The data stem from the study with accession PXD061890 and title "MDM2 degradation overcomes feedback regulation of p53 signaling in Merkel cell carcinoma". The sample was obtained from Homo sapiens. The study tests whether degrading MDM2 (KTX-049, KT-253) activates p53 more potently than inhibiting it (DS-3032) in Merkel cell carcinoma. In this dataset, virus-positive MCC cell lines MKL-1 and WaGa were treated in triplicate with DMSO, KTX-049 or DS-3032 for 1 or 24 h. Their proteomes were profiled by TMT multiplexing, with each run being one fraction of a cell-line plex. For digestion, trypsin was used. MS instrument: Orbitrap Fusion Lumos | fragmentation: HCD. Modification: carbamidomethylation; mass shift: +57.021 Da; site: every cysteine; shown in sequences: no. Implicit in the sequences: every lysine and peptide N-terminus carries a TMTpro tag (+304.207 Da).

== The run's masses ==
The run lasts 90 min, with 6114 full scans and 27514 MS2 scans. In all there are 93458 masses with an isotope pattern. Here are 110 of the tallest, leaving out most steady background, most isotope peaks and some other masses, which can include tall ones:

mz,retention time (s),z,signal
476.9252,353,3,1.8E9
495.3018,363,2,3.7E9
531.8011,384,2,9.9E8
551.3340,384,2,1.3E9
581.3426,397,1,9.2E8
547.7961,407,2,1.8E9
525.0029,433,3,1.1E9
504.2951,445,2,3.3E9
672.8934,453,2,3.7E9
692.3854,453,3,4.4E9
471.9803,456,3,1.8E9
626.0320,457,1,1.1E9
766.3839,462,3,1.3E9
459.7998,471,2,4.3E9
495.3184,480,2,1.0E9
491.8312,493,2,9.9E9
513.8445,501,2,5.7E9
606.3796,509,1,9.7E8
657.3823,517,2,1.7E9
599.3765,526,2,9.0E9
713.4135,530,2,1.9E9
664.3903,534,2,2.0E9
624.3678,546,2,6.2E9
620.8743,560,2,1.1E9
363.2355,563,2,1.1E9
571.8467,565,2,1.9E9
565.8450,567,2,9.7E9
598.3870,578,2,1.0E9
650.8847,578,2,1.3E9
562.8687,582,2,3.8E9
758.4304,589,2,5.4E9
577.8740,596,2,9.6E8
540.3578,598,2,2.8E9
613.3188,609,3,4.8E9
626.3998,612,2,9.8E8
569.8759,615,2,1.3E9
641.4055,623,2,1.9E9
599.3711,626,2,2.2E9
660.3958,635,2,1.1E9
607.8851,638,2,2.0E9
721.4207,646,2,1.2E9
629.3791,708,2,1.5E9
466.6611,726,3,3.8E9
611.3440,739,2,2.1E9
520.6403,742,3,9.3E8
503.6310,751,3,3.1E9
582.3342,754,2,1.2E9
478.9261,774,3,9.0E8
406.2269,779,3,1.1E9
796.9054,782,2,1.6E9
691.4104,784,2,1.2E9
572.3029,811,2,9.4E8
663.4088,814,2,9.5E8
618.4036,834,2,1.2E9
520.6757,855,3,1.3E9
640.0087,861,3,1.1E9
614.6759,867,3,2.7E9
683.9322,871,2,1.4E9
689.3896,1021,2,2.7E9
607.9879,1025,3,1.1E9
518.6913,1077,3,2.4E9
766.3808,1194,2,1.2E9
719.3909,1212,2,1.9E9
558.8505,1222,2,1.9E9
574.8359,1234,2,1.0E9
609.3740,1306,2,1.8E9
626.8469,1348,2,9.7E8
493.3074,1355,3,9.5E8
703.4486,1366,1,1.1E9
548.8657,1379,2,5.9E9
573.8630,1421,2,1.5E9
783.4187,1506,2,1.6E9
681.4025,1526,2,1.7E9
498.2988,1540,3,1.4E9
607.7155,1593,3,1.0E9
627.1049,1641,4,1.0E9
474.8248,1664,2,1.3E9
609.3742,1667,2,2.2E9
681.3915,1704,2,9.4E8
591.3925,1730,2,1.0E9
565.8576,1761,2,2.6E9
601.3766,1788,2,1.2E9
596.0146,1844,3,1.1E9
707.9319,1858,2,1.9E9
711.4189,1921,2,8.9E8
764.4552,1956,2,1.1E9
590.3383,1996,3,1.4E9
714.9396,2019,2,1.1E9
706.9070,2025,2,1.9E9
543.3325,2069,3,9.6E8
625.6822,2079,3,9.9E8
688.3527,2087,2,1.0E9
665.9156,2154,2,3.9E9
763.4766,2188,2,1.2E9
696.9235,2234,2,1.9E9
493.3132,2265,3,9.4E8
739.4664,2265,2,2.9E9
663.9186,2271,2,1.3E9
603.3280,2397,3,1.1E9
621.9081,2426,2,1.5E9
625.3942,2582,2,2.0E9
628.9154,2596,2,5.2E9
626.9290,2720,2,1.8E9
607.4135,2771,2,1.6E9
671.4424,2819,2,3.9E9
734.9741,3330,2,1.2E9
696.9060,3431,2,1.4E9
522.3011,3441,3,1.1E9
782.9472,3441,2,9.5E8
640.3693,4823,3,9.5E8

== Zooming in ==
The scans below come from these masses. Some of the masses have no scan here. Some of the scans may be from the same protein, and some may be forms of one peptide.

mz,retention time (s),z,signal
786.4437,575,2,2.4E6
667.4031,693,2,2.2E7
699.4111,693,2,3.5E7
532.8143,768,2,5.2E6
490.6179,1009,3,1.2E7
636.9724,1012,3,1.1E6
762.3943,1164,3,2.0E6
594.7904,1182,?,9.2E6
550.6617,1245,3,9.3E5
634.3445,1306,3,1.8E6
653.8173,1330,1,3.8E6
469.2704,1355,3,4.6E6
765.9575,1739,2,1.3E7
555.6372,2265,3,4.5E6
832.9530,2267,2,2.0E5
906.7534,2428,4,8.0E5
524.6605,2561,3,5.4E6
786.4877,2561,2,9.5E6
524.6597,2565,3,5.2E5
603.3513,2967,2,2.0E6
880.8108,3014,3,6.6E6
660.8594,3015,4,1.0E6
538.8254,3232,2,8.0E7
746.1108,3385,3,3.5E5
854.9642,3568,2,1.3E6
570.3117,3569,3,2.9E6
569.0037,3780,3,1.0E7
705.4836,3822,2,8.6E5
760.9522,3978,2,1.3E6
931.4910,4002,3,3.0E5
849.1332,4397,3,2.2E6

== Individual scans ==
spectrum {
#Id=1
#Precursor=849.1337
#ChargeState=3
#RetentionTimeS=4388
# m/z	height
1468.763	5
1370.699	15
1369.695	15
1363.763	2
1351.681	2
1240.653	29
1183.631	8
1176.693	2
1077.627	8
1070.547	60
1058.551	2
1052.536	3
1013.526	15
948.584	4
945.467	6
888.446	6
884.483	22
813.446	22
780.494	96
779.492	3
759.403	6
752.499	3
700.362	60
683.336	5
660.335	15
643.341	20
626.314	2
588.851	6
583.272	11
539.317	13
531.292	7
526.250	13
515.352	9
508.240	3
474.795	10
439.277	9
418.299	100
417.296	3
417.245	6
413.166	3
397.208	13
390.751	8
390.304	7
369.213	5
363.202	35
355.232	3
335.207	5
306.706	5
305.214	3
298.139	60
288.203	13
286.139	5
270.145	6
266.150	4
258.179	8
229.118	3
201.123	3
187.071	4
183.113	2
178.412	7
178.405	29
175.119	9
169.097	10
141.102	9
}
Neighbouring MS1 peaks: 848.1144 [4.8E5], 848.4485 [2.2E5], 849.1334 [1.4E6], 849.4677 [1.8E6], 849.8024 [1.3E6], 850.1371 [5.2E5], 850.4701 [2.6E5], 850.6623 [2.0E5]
Best candidate: LPPPAPAEVEGIGEALGPEELR
Estimated probability: 0.99
From: Meiotic recombination protein REC8 homolog (REC8, O95072)
Assignments:
| m/z | ion |
|---|---|
| 418.299 | b1 |
| 780.494 | b5 |
| 298.139 | int. PAE |
| 700.362 | y6 |
| 1070.547 | y10 |
| 363.202 | int. PPPA |
| 1240.653 | y12 |
| 813.446 | y7 |
| 884.483 | y8 |
| 643.341 | y5 |
| 1370.699 | y13 isotope |
| 1013.526 | y9 |
| 1369.695 | y13 |
| 288.203 | y2 |
| 526.250 | int. PAEVE |
| 397.208 | int. PAEV |
| 583.272 | int. PAEVEG |
| 169.097 | int. PA |
| 515.352 | b2 |
| 141.102 | int. PA-CO |
| 175.119 | y1 |
| 1183.631 | y11 |
| 1077.627 | b8 |
| 390.304 | a1 |
| 531.292 | int. PPPAPA |
| 417.245 | y3 |
| 1468.763 | y14 |
| 683.336 | y6-NH3 |
| 286.139 | int. VEG |
| 187.071 | int. EG |
| 266.150 | int. PPA |
| 948.584 | b7 |
| 229.118 | int. EV |
| 305.214 | tag ion |
| 752.499 | a5 |
| 201.123 | int. EV-CO |
| 413.166 | int. GPEE |
| 1052.536 | y10-H2O |
| 1351.681 | y13-H2O |
| 1176.693 | b9 |
| 626.314 | y5-NH3 |

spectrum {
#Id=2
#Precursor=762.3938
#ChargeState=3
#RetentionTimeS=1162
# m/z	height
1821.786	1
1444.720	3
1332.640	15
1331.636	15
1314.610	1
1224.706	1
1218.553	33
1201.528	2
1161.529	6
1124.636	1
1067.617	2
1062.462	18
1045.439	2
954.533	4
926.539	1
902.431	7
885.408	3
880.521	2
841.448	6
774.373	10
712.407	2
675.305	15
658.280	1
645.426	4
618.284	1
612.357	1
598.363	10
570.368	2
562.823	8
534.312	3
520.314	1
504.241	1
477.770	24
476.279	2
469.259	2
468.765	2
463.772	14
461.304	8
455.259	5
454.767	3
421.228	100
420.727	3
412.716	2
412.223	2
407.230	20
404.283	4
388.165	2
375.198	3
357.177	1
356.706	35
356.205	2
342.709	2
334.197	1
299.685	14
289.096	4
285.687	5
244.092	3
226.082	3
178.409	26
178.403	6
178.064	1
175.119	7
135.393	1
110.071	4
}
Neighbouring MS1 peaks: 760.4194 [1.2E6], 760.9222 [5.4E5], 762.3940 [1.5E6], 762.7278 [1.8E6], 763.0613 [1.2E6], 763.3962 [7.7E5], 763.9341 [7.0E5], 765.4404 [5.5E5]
Best candidate: VGHNEIIGVCQVGNEAER
Estimated probability: 0.99
From: Synaptotagmin-9 (SYT9, Q86SS6)
Assignments:
| m/z | ion |
|---|---|
| 421.228 | b5++ |
| 356.706 | b4++ |
| 1218.553 | y11 |
| 477.770 | b6++ |
| 1062.462 | y9 |
| 675.305 | y6 |
| 1332.640 | y12 isotope |
| 1331.636 | y12 |
| 299.685 | b3++ |
| 774.373 | y7 |
| 598.363 | b3 |
| 562.823 | b8++ |
| 461.304 | b2 |
| 902.431 | y8 |
| 175.119 | y1 |
| 1161.529 | y10 |
| 841.448 | b5 |
| 954.533 | b6 |
| 110.071 | immonium H |
| 404.283 | b1 |
| 289.096 | int. CQ |
| 375.198 | y3 |
| 534.312 | b7++ |
| 1444.720 | y13 |
| 885.408 | y8-NH3 |
| 244.092 | int. NE |
| 226.082 | int. NE-H2O |
| 412.223 | b5-H2O++ |
| 469.259 | b6-NH3++ |
| 570.368 | a3 |
| 1201.528 | y11-NH3 |
| 468.765 | b6-H2O++ |
| 412.716 | b5-NH3++ |
| 1067.617 | b7 |
| 712.407 | b4 |
| 1045.439 | y9-NH3 |
| 388.165 | int. VCQ |
| 357.177 | int. NEI |
| 612.357 | b9++ |
| 1314.610 | y12-NH3 |
| 658.280 | y6-NH3 |
| 1124.636 | b8 |
| 618.284 | y5 |
| 504.241 | y4 |
| 926.539 | a6 |

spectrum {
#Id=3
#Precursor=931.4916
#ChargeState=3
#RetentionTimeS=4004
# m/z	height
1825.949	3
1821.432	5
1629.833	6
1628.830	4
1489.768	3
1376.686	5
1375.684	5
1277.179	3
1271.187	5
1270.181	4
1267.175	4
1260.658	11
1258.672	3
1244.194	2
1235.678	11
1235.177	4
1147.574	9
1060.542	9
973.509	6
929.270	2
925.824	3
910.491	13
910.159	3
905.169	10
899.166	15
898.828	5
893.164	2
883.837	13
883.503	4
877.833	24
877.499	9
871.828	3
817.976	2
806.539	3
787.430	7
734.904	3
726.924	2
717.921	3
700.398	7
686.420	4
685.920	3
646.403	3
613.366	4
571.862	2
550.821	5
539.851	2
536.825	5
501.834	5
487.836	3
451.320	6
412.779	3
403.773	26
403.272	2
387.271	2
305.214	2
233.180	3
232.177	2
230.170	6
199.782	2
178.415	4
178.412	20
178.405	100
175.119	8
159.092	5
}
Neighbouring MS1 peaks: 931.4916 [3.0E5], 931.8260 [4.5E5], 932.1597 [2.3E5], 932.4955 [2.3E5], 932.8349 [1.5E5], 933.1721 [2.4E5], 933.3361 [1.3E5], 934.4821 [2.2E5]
Best candidate: KS(ph)PVGM(ox)LDLSSWSSPEVLR
Estimated probability: 0.98
From: Pericentrin (PCNT, O95613)
Assignments:
| m/z | ion |
|---|---|
| 403.773 | b2-H3PO4++ |
| 899.166 | parent-H3PO4+++ isotope |
| 1260.658 | y11 |
| 1060.542 | y9 |
| 1147.574 | y10 |
| 175.119 | y1 |
| 700.398 | y6 |
| 787.430 | y7 |
| 973.509 | y8 |
| 1629.833 | y15-CH4SO isotope |
| 898.828 | parent-H3PO4+++ |
| 550.821 | b4++ |
| 1376.686 | y12 isotope |
| 159.092 | immonium W |
| 501.834 | b4-H3PO4++ |
| 1375.684 | y12 |
| 613.366 | y5 |
| 1628.830 | y15-CH4SO |
| 806.539 | b2-H3PO4 |
| 910.159 | parent-CH4SO+++ |
| 717.921 | b8-H3PO4++ |
| 305.214 | tag ion |
| 387.271 | y3 |
| 817.976 | b10-H3PO4++ |

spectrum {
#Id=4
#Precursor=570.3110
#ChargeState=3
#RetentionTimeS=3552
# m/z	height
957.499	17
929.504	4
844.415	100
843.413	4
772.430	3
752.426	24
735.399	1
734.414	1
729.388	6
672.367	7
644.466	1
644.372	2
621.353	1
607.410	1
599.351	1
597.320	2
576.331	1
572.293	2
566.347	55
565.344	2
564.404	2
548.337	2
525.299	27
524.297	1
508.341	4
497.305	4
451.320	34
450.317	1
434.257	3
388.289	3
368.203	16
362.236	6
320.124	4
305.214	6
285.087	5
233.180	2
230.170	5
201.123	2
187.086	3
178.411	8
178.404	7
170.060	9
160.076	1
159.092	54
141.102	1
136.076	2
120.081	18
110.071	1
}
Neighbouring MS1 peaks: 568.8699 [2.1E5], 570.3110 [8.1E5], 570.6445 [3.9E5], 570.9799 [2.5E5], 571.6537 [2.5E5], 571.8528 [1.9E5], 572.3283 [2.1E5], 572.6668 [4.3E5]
Best candidate: GYFGDIWDK
Estimated probability: 0.99
From: Fatty-acid amide hydrolase 1 (FAAH, O00519)
Assignments:
| m/z | ion |
|---|---|
| 844.415 | b5 |
| 566.347 | y2 |
| 159.092 | immonium W |
| 451.320 | y1 |
| 525.299 | b2 |
| 752.426 | y3 |
| 120.081 | immonium F |
| 957.499 | b6 |
| 368.203 | y3-NH3++ |
| 672.367 | b3 |
| 729.388 | b4 |
| 305.214 | tag ion |
| 362.236 | b1 |
| 929.504 | a6 |
| 497.305 | a2 |
| 320.124 | int. FGD |
| 644.372 | a3 |
| 136.076 | immonium Y |
| 548.337 | y2-H2O |
| 734.414 | y3-H2O |
| 735.399 | y3-NH3 |

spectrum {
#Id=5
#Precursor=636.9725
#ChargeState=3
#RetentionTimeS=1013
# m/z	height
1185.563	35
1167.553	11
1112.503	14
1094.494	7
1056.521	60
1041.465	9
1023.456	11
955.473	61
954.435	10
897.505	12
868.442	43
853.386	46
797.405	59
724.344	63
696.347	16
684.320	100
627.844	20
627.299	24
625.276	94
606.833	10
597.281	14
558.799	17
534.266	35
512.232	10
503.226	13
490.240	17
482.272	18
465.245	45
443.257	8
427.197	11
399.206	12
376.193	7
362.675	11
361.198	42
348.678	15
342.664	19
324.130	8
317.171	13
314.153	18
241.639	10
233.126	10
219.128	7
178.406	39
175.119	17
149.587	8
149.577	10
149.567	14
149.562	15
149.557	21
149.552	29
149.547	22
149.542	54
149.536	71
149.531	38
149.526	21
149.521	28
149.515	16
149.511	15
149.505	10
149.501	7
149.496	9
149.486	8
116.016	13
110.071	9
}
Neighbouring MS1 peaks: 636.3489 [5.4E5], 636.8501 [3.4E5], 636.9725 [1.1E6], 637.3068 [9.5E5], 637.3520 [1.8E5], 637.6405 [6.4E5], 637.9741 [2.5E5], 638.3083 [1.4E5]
Best candidate: CCVETSALGHEWR
Estimated probability: 0.99
From: Pericentrin (PCNT, O95613)
Assignments:
| m/z | ion |
|---|---|
| 684.320 | y5 |
| 625.276 | b2 |
| 724.344 | b3 |
| 955.473 | y8 |
| 1056.521 | y9 |
| 797.405 | y6 |
| 853.386 | b4 |
| 465.245 | b1 |
| 868.442 | y7 |
| 361.198 | y2 |
| 1185.563 | y10 |
| 627.299 | y4 |
| 342.664 | y5++ |
| 314.153 | y4++ |
| 490.240 | y3 |
| 175.119 | y1 |
| 696.347 | a3 |
| 1112.503 | b7 |
| 597.281 | a2 |
| 399.206 | y6++ |
| 1167.553 | y10-H2O |
| 1023.456 | b6-H2O |
| 954.435 | b5 |
| 110.071 | immonium H |
| 1041.465 | b6 |
| 324.130 | int. GHE |
| 1094.494 | b7-H2O |

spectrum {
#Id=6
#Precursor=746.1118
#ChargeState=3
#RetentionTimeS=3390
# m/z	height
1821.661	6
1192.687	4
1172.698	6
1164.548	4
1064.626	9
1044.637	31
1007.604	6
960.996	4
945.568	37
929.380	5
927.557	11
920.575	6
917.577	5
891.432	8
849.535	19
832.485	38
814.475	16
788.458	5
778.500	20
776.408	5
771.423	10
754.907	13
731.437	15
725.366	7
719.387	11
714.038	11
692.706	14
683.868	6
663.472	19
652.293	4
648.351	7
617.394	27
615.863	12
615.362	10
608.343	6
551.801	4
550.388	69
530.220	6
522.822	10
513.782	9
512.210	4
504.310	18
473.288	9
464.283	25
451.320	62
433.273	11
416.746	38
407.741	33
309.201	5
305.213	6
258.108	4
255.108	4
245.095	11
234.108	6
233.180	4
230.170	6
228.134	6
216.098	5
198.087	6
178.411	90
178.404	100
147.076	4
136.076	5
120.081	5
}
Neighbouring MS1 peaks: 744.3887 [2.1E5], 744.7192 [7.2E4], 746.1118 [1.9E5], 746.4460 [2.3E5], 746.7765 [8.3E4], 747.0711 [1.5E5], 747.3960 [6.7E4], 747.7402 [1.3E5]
Best candidate: QAINTIVQGSAADIVK
Estimated probability: 0.99
From: DNA polymerase theta (POLQ, O75417)
Assignments:
| m/z | ion |
|---|---|
| 550.388 | y2 |
| 451.320 | y1 |
| 832.485 | b5 |
| 945.568 | b6 |
| 1044.637 | b7 |
| 617.394 | b3 |
| 778.500 | y4 |
| 849.535 | y5 |
| 663.472 | y3 |
| 504.310 | b2 |
| 814.475 | b5-H2O |
| 731.437 | b4 |
| 927.557 | b6-H2O |
| 433.273 | b1 |
| 1064.626 | y8 |
| 198.087 | int. NT-H2O |
| 228.134 | int. IN |
| 305.213 | tag ion |
| 920.575 | y6 |
| 1172.698 | b8 |
| 1007.604 | y7 |
| 216.098 | int. NT |
| 917.577 | a6 |
| 1192.687 | y9 |
| 258.108 | int. AAD |

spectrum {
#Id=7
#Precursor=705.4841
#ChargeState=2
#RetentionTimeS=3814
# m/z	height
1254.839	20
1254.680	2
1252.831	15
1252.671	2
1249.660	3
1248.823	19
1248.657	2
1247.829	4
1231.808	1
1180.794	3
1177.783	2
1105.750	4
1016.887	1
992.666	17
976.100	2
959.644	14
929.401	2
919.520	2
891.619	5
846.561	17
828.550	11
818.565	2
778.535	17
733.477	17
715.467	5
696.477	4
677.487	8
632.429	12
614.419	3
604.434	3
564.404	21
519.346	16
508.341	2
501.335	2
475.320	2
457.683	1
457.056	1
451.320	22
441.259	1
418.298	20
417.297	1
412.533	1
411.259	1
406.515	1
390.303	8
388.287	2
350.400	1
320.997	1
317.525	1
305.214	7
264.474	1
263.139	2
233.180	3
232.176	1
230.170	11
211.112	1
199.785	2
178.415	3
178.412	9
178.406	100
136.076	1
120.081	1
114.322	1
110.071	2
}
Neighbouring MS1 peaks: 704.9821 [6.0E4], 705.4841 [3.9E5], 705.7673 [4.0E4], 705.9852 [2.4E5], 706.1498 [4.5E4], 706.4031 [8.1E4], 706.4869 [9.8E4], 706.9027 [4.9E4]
Best candidate: LTITIIK
Estimated probability: 0.95
From: Synaptotagmin-9 (SYT9, Q86SS6)
Assignments:
| m/z | ion |
|---|---|
| 451.320 | y1 |
| 564.404 | y2 |
| 418.298 | b1 |
| 992.666 | y6 |
| 778.535 | y4 |
| 846.561 | b5 |
| 733.477 | b4 |
| 519.346 | b2 |
| 959.644 | b6 |
| 632.429 | b3 |
| 828.550 | b5-H2O |
| 677.487 | y3 |
| 390.303 | a1 |
| 305.214 | tag ion |
| 891.619 | y5 |
| 715.467 | b4-H2O |
| 696.477 | parent-H2O++ |
| 614.419 | b3-H2O |
| 604.434 | a3 |
| 818.565 | a5 |
| 501.335 | b2-H2O |

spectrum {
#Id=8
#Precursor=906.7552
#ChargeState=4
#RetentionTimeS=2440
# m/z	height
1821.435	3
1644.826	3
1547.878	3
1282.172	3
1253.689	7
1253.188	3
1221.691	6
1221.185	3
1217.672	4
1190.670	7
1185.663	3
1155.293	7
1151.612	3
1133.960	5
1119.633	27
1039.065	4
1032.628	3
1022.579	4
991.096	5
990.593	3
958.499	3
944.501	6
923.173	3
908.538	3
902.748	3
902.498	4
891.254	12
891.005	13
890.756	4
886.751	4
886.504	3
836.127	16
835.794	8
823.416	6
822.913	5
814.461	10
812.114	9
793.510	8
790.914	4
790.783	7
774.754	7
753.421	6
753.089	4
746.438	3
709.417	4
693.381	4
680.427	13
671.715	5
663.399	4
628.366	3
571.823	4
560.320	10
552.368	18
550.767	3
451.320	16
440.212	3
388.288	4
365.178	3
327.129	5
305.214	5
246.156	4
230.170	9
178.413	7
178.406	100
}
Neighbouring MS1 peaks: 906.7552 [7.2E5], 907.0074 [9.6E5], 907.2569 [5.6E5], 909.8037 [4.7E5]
Best candidate: KM(ox)EEICGGDKPFLAPNDLQTK
Estimated probability: 0.99
From: Atlastin-1 (ATL1, Q8WXF7)
Assignments:
| m/z | ion |
|---|---|
| 1119.633 | y7 |
| 552.368 | y2 |
| 836.127 | b14+++ isotope |
| 451.320 | y1 |
| 891.005 | parent-CH4SO++++ isotope |
| 680.427 | y3 |
| 891.254 | parent-CH4SO++++ 2nd isotope |
| 560.320 | y7++ |
| 812.114 | b13+++ |
| 835.794 | b14+++ |
| 793.510 | y4 |
| 1190.670 | y8 |
| 1253.689 | b14++ isotope |
| 944.501 | b17+++ |
| 823.416 | b9++ isotope |
| 305.214 | tag ion |
| 991.096 | y12++ isotope |
| 327.129 | int. PND |
| 822.913 | b9++ |
| 1217.672 | b13++ |
| 663.399 | y3-NH3 |
| 1039.065 | b10++ |
| 902.498 | parent-NH3++++ |
| 890.756 | parent-CH4SO++++ |
| 571.823 | b4++ |
| 1022.579 | y6 |
| 990.593 | y12++ |
| 902.748 | parent-NH3++++ isotope |
| 908.538 | y5 |
| 1644.826 | b9 |
| 1547.878 | y11 |
| 628.366 | b5++ |
| 440.212 | int. PNDL |
| 1253.188 | b14++ |

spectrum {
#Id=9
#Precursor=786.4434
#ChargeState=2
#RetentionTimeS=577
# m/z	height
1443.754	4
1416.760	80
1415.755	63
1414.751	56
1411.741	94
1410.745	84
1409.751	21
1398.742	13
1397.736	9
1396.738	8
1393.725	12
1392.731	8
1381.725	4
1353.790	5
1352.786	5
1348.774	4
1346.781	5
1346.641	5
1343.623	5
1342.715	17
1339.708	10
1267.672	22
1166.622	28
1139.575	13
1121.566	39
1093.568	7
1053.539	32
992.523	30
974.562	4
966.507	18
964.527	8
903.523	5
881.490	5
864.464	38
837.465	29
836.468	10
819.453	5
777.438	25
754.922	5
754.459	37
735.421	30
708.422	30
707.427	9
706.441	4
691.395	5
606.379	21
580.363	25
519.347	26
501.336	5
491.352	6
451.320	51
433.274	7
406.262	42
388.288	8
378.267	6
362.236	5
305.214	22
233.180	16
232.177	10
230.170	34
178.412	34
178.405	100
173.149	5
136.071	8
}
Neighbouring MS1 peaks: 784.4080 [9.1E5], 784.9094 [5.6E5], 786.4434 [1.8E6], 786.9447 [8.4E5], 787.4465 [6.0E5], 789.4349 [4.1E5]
Best candidate: TLSEEQEK
Estimated probability: 0.99
From: Pericentrin (PCNT, O95613)
Assignments:
| m/z | ion |
|---|---|
| 451.320 | y1 |
| 406.262 | b1 |
| 1121.566 | b7 |
| 864.464 | b5 |
| 1053.539 | y6 |
| 708.422 | y3 |
| 735.421 | b4 |
| 992.523 | b6 |
| 837.465 | y4 |
| 1166.622 | y7 |
| 519.347 | b2 |
| 580.363 | y2 |
| 777.438 | parent-H2O++ |
| 305.214 | tag ion |
| 606.379 | b3 |
| 966.507 | y5 |
| 836.468 | a5 |
| 707.427 | a4 |
| 964.527 | a6 |
| 1093.568 | a7 |
| 378.267 | a1 |
| 491.352 | a2 |
| 691.395 | y3-NH3 |
| 819.453 | y4-H2O |
| 501.336 | b2-H2O |

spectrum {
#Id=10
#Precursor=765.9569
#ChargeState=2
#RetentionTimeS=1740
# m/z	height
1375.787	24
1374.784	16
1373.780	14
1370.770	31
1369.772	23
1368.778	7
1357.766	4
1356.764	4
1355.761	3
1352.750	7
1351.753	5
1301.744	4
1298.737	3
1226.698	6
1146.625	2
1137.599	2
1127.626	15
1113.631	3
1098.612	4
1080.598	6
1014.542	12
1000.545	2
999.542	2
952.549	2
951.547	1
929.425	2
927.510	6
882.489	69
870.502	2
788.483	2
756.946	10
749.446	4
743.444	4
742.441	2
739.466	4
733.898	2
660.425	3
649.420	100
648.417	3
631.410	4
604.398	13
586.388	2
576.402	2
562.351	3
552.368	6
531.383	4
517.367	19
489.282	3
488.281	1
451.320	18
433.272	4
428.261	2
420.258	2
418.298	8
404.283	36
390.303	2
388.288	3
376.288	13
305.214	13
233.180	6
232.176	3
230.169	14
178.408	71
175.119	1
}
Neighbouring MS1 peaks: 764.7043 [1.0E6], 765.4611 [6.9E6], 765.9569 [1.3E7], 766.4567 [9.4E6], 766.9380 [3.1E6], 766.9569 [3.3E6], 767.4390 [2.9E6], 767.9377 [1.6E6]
Best candidate: VLSYDPTK
Estimated probability: 0.99
From: Thiopurine S-methyltransferase (TPMT, P51580)
Assignments:
| m/z | ion |
|---|---|
| 649.420 | y3 |
| 882.489 | b5 |
| 404.283 | b1 |
| 517.367 | b2 |
| 451.320 | y1 |
| 1127.626 | y7 |
| 305.214 | tag ion |
| 604.398 | b3 |
| 376.288 | a1 |
| 1014.542 | y6 |
| 756.946 | parent-H2O++ |
| 927.510 | y5 |
| 1080.598 | b7 |
| 552.368 | y2 |
| 631.410 | y3-H2O |
| 749.446 | b4-H2O |
| 586.388 | b3-H2O |
| 576.402 | a3 |

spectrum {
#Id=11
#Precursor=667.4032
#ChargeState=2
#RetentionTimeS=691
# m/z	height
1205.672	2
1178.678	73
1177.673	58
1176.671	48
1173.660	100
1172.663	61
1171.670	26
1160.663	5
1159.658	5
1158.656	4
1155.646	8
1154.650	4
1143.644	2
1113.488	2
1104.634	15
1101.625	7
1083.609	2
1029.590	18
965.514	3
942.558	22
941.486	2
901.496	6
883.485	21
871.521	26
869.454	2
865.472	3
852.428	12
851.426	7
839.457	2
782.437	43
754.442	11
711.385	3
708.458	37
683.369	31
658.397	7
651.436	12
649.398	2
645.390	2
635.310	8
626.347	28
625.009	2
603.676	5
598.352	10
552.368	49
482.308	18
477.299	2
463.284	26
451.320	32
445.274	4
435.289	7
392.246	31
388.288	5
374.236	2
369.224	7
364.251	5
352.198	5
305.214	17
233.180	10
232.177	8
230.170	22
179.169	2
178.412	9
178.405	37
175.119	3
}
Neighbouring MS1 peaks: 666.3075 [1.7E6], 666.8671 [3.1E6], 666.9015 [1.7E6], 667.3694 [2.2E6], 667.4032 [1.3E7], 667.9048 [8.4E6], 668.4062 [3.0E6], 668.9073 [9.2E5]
Best candidate: SAYGVTK
Estimated probability: 0.99
From: Carbonyl reductase [NADPH] 1 (CBR1, P16152)
Assignments:
| m/z | ion |
|---|---|
| 552.368 | y2 |
| 782.437 | b5 |
| 708.458 | y4 |
| 451.320 | y1 |
| 683.369 | b4 |
| 392.246 | b1 |
| 626.347 | b3 |
| 871.521 | y5 |
| 463.284 | b2 |
| 942.558 | y6 |
| 883.485 | b6 |
| 305.214 | tag ion |
| 651.436 | y3 |
| 754.442 | a5 |
| 598.352 | a3 |
| 435.289 | a2 |
| 658.397 | parent-H2O++ |
| 364.251 | a1 |
| 445.274 | b2-H2O |
| 865.472 | b6-H2O |

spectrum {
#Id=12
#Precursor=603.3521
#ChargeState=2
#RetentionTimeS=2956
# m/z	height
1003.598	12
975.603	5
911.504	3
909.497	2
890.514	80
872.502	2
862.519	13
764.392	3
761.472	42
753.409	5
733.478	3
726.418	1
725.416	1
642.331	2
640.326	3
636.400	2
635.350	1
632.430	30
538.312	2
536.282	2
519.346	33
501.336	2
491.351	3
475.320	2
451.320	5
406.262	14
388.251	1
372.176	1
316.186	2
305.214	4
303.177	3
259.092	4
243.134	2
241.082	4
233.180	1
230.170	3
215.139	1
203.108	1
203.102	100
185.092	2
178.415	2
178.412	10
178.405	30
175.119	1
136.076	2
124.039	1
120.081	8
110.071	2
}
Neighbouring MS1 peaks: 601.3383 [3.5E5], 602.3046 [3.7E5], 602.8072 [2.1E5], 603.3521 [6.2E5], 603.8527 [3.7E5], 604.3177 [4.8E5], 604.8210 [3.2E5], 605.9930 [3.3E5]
Best candidate: TLIEELPS
Estimated probability: 0.99
From: Zinc finger HIT domain-containing protein 2 (ZNHIT2, Q9UHR6)
Assignments:
| m/z | ion |
|---|---|
| 203.102 | y2 |
| 890.514 | b5 |
| 761.472 | b4 |
| 519.346 | b2 |
| 632.430 | b3 |
| 406.262 | b1 |
| 862.519 | a5 |
| 1003.598 | b6 |
| 975.603 | a6 |
| 305.214 | tag ion |
| 241.082 | int. EE-H2O |
| 259.092 | int. EE |
| 491.351 | a2 |
| 733.478 | a4 |
| 501.336 | b2-H2O |
| 316.186 | y3 |
| 872.502 | b5-H2O |
| 185.092 | y2-H2O |
| 243.134 | int. IE |
| 215.139 | int. IE-CO |
| 372.176 | int. IEE |

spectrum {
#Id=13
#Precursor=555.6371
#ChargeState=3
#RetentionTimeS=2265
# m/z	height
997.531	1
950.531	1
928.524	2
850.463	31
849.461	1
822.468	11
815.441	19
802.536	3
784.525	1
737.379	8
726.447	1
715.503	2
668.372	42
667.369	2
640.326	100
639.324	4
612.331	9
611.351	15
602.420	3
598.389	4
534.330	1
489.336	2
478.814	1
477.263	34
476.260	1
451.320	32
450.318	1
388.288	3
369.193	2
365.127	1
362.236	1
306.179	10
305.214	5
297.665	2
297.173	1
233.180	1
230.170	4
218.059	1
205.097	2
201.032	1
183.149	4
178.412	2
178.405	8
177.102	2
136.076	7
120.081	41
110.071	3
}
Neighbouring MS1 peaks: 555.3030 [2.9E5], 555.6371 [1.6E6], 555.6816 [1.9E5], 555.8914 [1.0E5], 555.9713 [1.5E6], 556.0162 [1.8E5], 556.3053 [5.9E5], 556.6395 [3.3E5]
Best candidate: GDYPLFGCK
Estimated probability: 0.99
From: mRNA cap guanine-N(7) methyltransferase (RNMT, O43148)
Assignments:
| m/z | ion |
|---|---|
| 640.326 | b3 |
| 668.372 | y3 |
| 120.081 | immonium F |
| 477.263 | b2 |
| 451.320 | y1 |
| 850.463 | b5 |
| 815.441 | y4 |
| 611.351 | y2 |
| 822.468 | a5 |
| 306.179 | y2++ |
| 612.331 | a3 |
| 737.379 | b4 |
| 136.076 | immonium Y |
| 305.214 | tag ion |
| 928.524 | y5 |
| 297.665 | y2-NH3++ |
| 205.097 | int. FG |
| 177.102 | int. FG-CO |
| 997.531 | b6 |
| 362.236 | b1 |
| 218.059 | int. GC |
| 365.127 | int. FGC |

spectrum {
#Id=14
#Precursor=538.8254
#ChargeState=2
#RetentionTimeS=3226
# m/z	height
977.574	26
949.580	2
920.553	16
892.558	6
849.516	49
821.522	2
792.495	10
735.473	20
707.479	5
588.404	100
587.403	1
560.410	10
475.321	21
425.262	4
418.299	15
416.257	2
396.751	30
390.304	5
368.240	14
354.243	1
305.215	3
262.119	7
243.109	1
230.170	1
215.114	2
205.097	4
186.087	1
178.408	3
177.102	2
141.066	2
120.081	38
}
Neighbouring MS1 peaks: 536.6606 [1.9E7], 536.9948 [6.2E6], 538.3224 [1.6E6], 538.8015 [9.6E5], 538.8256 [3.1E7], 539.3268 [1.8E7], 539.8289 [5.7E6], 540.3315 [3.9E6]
Best candidate: no confident match

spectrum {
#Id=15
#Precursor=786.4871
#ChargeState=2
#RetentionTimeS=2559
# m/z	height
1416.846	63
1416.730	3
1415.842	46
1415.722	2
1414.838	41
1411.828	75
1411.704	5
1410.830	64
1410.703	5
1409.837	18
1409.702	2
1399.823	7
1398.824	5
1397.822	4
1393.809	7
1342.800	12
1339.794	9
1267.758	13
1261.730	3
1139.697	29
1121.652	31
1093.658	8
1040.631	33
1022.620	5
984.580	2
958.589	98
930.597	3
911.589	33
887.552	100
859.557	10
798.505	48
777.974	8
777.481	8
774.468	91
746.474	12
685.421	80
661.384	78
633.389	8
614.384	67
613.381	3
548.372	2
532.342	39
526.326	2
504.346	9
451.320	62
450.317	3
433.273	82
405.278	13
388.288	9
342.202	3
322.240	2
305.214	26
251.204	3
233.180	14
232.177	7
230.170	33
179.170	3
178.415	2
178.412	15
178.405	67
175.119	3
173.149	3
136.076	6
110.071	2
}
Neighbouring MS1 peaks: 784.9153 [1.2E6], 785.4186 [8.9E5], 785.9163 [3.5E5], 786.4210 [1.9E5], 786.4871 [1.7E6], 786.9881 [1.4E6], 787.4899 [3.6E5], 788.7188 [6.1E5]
Best candidate: QVELLAYK
Estimated probability: 0.99
From: Pericentrin (PCNT, O95613)
Assignments:
| m/z | ion |
|---|---|
| 887.552 | b5 |
| 958.589 | b6 |
| 774.468 | b4 |
| 433.273 | b1 |
| 685.421 | y3 |
| 661.384 | b3 |
| 614.384 | y2 |
| 451.320 | y1 |
| 798.505 | y4 |
| 532.342 | b2 |
| 911.589 | y5 |
| 1040.631 | y6 |
| 1121.652 | b7 |
| 1139.697 | y7 |
| 305.214 | tag ion |
| 405.278 | a1 |
| 746.474 | a4 |
| 859.557 | a5 |
| 504.346 | a2 |
| 633.389 | a3 |
| 777.974 | parent-NH3++ |
| 1093.658 | a7 |
| 777.481 | parent-H2O++ |
| 136.076 | immonium Y |
| 1022.620 | y6-H2O |
| 342.202 | int. VEL |
| 930.597 | a6 |

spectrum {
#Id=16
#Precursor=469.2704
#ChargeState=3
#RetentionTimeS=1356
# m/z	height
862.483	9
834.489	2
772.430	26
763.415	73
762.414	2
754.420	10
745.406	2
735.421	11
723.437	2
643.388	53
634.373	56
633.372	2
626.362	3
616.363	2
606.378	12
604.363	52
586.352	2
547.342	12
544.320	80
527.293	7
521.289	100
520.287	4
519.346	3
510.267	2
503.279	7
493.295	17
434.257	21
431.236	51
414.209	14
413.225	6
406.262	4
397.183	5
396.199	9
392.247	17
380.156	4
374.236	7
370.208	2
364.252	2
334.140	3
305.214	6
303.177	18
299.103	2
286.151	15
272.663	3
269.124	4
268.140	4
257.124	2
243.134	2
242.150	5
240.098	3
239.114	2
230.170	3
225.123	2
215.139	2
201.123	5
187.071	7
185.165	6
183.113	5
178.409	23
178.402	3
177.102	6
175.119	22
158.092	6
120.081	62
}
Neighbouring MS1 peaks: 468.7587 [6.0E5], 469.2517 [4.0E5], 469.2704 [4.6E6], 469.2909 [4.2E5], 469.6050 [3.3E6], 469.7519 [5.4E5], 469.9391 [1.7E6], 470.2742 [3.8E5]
Best candidate: SELEVLQQR
Estimated probability: 0.99
From: Pericentrin (PCNT, O95613)
Assignments:
| m/z | ion |
|---|---|
| 521.289 | b2 |
| 544.320 | y4 |
| 763.415 | b4 |
| 634.373 | b3 |
| 643.388 | y5 |
| 431.236 | y3 |
| 772.430 | y6 |
| 175.119 | y1 |
| 434.257 | y7-H2O++ |
| 303.177 | y2 |
| 493.295 | a2 |
| 392.247 | b1 |
| 286.151 | y2-NH3 |
| 414.209 | y3-NH3 |
| 606.378 | a3 |
| 735.421 | a4 |
| 754.420 | y6-H2O |
| 862.483 | b5 |
| 527.293 | y4-NH3 |
| 503.279 | b2-H2O |
| 413.225 | y3-H2O |
| 305.214 | tag ion |
| 158.092 | y1-NH3 |
| 242.150 | int. LQ |
| 626.362 | y5-NH3 |
| 272.663 | y4++ |
| 834.489 | a5 |
| 745.406 | b4-H2O |
| 243.134 | int. EL |
| 616.363 | b3-H2O |
| 257.124 | int. QQ |
| 370.208 | int. LQQ |
| 215.139 | int. EL-CO |
| 364.252 | a1 |
| 225.123 | int. EL-H2O |

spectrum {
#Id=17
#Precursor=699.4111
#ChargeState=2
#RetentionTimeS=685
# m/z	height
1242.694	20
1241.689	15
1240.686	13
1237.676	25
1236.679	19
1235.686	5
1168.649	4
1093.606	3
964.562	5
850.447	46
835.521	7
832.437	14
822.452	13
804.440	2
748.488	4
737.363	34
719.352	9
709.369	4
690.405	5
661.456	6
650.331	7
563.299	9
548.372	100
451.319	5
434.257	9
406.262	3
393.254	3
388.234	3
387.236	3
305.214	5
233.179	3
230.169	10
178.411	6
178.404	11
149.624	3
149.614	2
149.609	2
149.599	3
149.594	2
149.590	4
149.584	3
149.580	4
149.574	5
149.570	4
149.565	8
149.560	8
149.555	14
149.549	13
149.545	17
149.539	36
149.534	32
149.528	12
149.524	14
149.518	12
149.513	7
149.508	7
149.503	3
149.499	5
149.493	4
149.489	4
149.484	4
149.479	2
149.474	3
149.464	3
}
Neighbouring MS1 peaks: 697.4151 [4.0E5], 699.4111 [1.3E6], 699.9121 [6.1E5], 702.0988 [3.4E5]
Best candidate: EESSIPK
Estimated probability: 0.99
From: Elongator complex protein 1 (ELP1, O95163)
Assignments:
| m/z | ion |
|---|---|
| 548.372 | y2 |
| 850.447 | b5 |
| 737.363 | b4 |
| 832.437 | b5-H2O |
| 822.452 | a5 |
| 434.257 | b1 |
| 563.299 | b2 |
| 719.352 | b4-H2O |
| 650.331 | b3 |
| 835.521 | y5 |
| 661.456 | y3 |
| 964.562 | y6 |
| 690.405 | parent-H2O++ |
| 451.319 | y1 |
| 305.214 | tag ion |
| 748.488 | y4 |
| 709.369 | a4 |
| 406.262 | a1 |

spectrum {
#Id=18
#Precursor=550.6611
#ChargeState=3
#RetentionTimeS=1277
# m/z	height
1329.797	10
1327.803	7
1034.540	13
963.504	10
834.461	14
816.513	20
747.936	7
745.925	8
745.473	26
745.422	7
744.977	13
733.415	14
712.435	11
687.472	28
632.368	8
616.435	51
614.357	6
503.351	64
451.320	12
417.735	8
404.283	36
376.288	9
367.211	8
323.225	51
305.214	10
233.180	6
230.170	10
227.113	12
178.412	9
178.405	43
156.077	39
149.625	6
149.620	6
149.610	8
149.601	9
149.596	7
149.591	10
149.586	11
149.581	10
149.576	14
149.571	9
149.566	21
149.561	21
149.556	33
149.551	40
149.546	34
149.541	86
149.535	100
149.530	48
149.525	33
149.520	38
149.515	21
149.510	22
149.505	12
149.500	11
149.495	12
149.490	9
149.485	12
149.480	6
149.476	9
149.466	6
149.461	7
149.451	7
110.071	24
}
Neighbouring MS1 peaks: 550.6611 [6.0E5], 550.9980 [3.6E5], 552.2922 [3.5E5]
Best candidate: VLGLETEH(ox)K
Estimated probability: 0.35
From: Pericentrin (PCNT, O95613), if the peptide is right
Assignments:
| m/z | ion |
|---|---|
| 404.283 | b1 |
| 687.472 | b4 |
| 110.071 | immonium H |
| 816.513 | b5 |
| 834.461 | y4 |
| 733.415 | y3 |
| 451.320 | y1 |
| 305.214 | tag ion |
| 963.504 | y5 |
| 376.288 | a1 |
| 367.211 | y3++ |
| 417.735 | y4++ |

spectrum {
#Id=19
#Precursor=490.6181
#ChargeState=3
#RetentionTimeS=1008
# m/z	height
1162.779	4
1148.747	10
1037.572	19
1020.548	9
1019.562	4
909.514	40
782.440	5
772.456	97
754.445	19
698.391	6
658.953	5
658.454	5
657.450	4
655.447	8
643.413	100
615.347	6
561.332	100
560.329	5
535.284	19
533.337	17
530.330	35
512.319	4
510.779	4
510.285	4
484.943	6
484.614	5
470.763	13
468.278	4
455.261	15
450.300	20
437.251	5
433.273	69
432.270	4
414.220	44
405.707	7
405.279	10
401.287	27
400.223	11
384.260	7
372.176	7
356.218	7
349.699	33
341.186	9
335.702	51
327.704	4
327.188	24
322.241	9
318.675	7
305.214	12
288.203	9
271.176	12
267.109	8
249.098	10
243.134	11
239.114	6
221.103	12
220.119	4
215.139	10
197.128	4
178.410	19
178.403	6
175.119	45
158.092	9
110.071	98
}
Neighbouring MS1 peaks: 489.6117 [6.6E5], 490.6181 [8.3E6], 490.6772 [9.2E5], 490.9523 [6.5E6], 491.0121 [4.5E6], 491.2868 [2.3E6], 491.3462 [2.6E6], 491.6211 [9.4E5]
Best candidate: QQHELELLR
Estimated probability: 0.99
From: Pericentrin (PCNT, O95613)
Assignments:
| m/z | ion |
|---|---|
| 643.413 | y5 |
| 561.332 | b2 |
| 110.071 | immonium H |
| 772.456 | y6 |
| 433.273 | b1 |
| 175.119 | y1 |
| 414.220 | b4++ |
| 909.514 | y7 |
| 530.330 | y4 |
| 349.699 | b3++ |
| 401.287 | y3 |
| 754.445 | y6-H2O |
| 535.284 | b6++ |
| 1037.572 | y8 |
| 533.337 | a2 |
| 455.261 | y7++ |
| 470.763 | b5++ |
| 271.176 | y2-NH3 |
| 305.214 | tag ion |
| 243.134 | int. EL |
| 405.279 | a1 |
| 215.139 | int. EL-CO |
| 249.098 | int. HE-H2O |
| 288.203 | y2 |
| 158.092 | y1-NH3 |
| 341.186 | b3-NH3++ |
| 1020.548 | y8-NH3 |
| 267.109 | int. HE |
| 384.260 | y3-NH3 |
| 372.176 | int. ELE |
| 356.218 | int. LEL |
| 405.707 | b4-NH3++ |
| 484.943 | parent-NH3+++ |
| 239.114 | int. HE-CO |
| 698.391 | b3 |
| 484.614 | parent-H2O+++ |
| 510.285 | y8-H2O++ |
| 512.319 | y4-H2O |
| 1019.562 | y8-H2O |
| 510.779 | y8-NH3++ |

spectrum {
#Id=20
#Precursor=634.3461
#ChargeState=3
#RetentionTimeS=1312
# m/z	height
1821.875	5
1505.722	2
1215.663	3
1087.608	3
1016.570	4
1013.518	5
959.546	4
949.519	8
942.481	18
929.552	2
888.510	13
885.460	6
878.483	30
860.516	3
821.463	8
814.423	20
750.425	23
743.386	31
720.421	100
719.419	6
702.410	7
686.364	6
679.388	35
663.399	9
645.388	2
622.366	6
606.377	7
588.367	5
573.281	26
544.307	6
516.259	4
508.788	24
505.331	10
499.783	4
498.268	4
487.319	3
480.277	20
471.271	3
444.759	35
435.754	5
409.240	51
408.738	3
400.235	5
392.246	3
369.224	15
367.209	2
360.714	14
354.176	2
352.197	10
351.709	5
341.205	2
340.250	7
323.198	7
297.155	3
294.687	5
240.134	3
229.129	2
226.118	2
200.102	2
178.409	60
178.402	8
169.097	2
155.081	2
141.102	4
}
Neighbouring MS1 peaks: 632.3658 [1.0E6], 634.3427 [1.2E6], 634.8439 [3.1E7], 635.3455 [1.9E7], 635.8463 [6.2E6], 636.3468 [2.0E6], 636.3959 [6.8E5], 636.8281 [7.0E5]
Best candidate: SLTGGPAAGAAGIGM(ox)PPR
Estimated probability: 0.99
From: Mediator of RNA polymerase II transcription subunit 15 (MED15, Q96RN5)
Assignments:
| m/z | ion |
|---|---|
| 720.421 | b5 |
| 679.388 | y7-CH4SO |
| 743.386 | y7 |
| 878.483 | y10-CH4SO |
| 573.281 | y5 |
| 750.425 | y8-CH4SO |
| 814.423 | y8 |
| 942.481 | y10 |
| 369.224 | y3 |
| 888.510 | b7 |
| 505.331 | b2 |
| 352.197 | y3-NH3 |
| 663.399 | b4 |
| 949.519 | y11-CH4SO |
| 821.463 | y9-CH4SO |
| 702.410 | b5-H2O |
| 606.377 | b3 |
| 622.366 | y6-CH4SO |
| 686.364 | y6 |
| 885.460 | y9 |
| 1013.518 | y11 |
| 588.367 | b3-H2O |
| 959.546 | b8 |
| 141.102 | int. PA-CO |
| 516.259 | y4 |
| 1016.570 | b9 |
| 392.246 | b1 |
| 487.319 | b2-H2O |
| 240.134 | int. PAA |
| 1215.663 | b12 |
| 297.155 | int. GPAA |
| 860.516 | a7 |
| 1087.608 | b10 |
| 645.388 | b4-H2O |
| 155.081 | int. GP |
| 169.097 | int. PA |
| 226.118 | int. GPA |
| 200.102 | int. AAG |

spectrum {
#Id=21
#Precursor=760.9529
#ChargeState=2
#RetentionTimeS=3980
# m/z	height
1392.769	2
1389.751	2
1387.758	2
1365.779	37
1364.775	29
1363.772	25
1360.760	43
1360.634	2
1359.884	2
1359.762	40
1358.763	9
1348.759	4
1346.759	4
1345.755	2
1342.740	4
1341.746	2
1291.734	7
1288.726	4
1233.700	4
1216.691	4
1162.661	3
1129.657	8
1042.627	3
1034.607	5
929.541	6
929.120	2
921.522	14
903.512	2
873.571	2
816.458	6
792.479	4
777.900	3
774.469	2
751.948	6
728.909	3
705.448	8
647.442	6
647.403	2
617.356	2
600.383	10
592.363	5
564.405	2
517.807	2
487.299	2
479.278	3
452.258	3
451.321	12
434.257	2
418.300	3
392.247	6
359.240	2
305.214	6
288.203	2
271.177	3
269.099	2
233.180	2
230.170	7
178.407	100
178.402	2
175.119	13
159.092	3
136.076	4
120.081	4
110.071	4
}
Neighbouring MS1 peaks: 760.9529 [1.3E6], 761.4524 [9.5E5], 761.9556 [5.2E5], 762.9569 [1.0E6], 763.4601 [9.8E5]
Best candidate: SSLLSEIQALR
Estimated probability: 0.99
From: Pericentrin (PCNT, O95613)
Assignments:
| m/z | ion |
|---|---|
| 921.522 | b6 |
| 175.119 | y1 |
| 600.383 | y5 |
| 1129.657 | y10 |
| 705.448 | b4 |
| 392.247 | b1 |
| 751.948 | parent-H2O++ |
| 816.458 | y7 |
| 305.214 | tag ion |
| 929.541 | y8 |
| 592.363 | b3 |
| 1034.607 | b7 |
| 1233.700 | b9 |
| 792.479 | b5 |
| 1042.627 | y9 |
| 479.278 | b2 |
| 271.177 | y2-NH3 |
| 1162.661 | b8 |
| 903.512 | b6-H2O |
| 774.469 | b5-H2O |
| 288.203 | y2 |
| 487.299 | y4 |
| 359.240 | y3 |

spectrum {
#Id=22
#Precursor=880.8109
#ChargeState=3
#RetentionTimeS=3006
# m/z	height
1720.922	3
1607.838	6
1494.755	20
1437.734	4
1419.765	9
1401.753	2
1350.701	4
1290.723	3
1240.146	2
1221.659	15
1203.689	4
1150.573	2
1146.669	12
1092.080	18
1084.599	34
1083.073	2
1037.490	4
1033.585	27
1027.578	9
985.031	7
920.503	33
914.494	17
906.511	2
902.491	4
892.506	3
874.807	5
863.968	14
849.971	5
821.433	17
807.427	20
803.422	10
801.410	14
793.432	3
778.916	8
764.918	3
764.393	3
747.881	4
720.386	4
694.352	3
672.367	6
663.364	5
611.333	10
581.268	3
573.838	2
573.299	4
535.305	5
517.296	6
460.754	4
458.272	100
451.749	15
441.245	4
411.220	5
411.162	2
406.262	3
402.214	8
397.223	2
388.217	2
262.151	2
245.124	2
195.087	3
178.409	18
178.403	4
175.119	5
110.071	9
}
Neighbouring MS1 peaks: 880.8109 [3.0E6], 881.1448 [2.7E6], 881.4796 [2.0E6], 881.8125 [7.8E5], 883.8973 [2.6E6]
Best candidate: TEQGTVLIGSEHGLIEVDPVSR
Estimated probability: 0.99
From: Elongator complex protein 1 (ELP1, O95163)
Assignments:
| m/z | ion |
|---|---|
| 458.272 | y4 |
| 1084.599 | y10 |
| 920.503 | b6 |
| 1033.585 | b7 |
| 1494.755 | y14 |
| 807.427 | b13++ |
| 1092.080 | b18++ |
| 914.494 | y8 |
| 821.433 | b5 |
| 1221.659 | y11 |
| 863.968 | b14++ |
| 801.410 | y7 |
| 1146.669 | b8 |
| 611.333 | y11++ |
| 803.422 | b5-H2O |
| 110.071 | immonium H |
| 1027.578 | y9 |
| 1419.765 | b11 |
| 778.916 | b12++ |
| 985.031 | b16++ |
| 672.367 | y6 |
| 517.296 | b2-H2O |
| 1607.838 | y15 |
| 535.305 | b2 |
| 663.364 | b3 |
| 175.119 | y1 |
| 874.807 | parent-H2O+++ |
| 902.491 | b6-H2O |
| 720.386 | b4 |
| 1437.734 | y13 |
| 1350.701 | y12 |
| 441.245 | y4-NH3 |
| 1203.689 | b9 |
| 573.299 | y5 |
| 747.881 | y14++ |
| 1290.723 | b10 |
| 1720.922 | y16 |
| 406.262 | b1 |
| 195.087 | int. HG |
| 793.432 | a5 |
| 892.506 | a6 |
| 411.162 | int. GSEH |
| 1401.753 | b11-H2O |
| 1083.073 | b18-H2O++ |
| 245.124 | y2-NH3 |
| 262.151 | y2 |

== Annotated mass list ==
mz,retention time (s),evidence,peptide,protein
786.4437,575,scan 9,TLSEEQEK,PCNT
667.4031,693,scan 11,SAYGVTK,CBR1
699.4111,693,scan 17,EESSIPK,ELP1
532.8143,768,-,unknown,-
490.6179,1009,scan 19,QQHELELLR,PCNT
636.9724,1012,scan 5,CCVETSALGHEWR,PCNT
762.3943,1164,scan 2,VGHNEIIGVCQVGNEAER,SYT9
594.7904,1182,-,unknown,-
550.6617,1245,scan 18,VLGLETEH(ox)K (only a guess),"PCNT, if the peptide is right"
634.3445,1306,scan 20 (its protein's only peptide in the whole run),SLTGGPAAGAAGIGM(ox)PPR,MED15 (rests on one peptide)
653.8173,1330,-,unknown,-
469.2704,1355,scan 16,SELEVLQQR,PCNT
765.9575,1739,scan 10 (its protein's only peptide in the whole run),VLSYDPTK,TPMT (rests on one peptide)
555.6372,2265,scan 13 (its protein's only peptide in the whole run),GDYPLFGCK,RNMT (rests on one peptide)
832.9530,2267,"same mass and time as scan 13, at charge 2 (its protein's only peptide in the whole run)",GDYPLFGCK,RNMT (rests on one peptide)
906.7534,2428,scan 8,KM(ox)EEICGGDKPFLAPNDLQTK,ATL1
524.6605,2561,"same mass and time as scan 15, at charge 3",QVELLAYK,PCNT
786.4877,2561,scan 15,QVELLAYK,PCNT
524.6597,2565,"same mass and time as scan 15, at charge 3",QVELLAYK,PCNT
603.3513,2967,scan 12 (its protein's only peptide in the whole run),TLIEELPS,ZNHIT2 (rests on one peptide)
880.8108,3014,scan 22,TEQGTVLIGSEHGLIEVDPVSR,ELP1
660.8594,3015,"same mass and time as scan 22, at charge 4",TEQGTVLIGSEHGLIEVDPVSR,ELP1
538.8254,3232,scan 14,unknown,-
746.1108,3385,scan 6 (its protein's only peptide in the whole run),QAINTIVQGSAADIVK,POLQ (rests on one peptide)
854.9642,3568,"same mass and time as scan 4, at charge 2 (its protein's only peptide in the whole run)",GYFGDIWDK,FAAH (rests on one peptide)
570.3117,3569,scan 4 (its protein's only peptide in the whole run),GYFGDIWDK,FAAH (rests on one peptide)
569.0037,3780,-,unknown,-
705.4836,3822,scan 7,LTITIIK,SYT9
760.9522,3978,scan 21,SSLLSEIQALR,PCNT
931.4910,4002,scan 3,KS(ph)PVGM(ox)LDLSSWSSPEVLR,PCNT
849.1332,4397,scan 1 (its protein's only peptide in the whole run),LPPPAPAEVEGIGEALGPEELR,REC8 (rests on one peptide)

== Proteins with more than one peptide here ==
- Scans 2 and 7: 2 peptides of Synaptotagmin-9 (SYT9, Q86SS6). These scans cover residues 369-375 and 447-464 of its 491 residues.
- Scans 3, 5, 9, 15, 16, 19 and 21: 7 peptides of Pericentrin (PCNT, O95613). These scans cover residues 299-307, 624-636, 1121-1129, 2213-2231, 2515-2525, 2563-2570 and 2584-2591 of its 3336 residues. Scan 18 may belong here too.
- Scans 17 and 22: 2 peptides of Elongator complex protein 1 (ELP1, O95163). These scans cover residues 28-49 and 311-317 of its 1332 residues.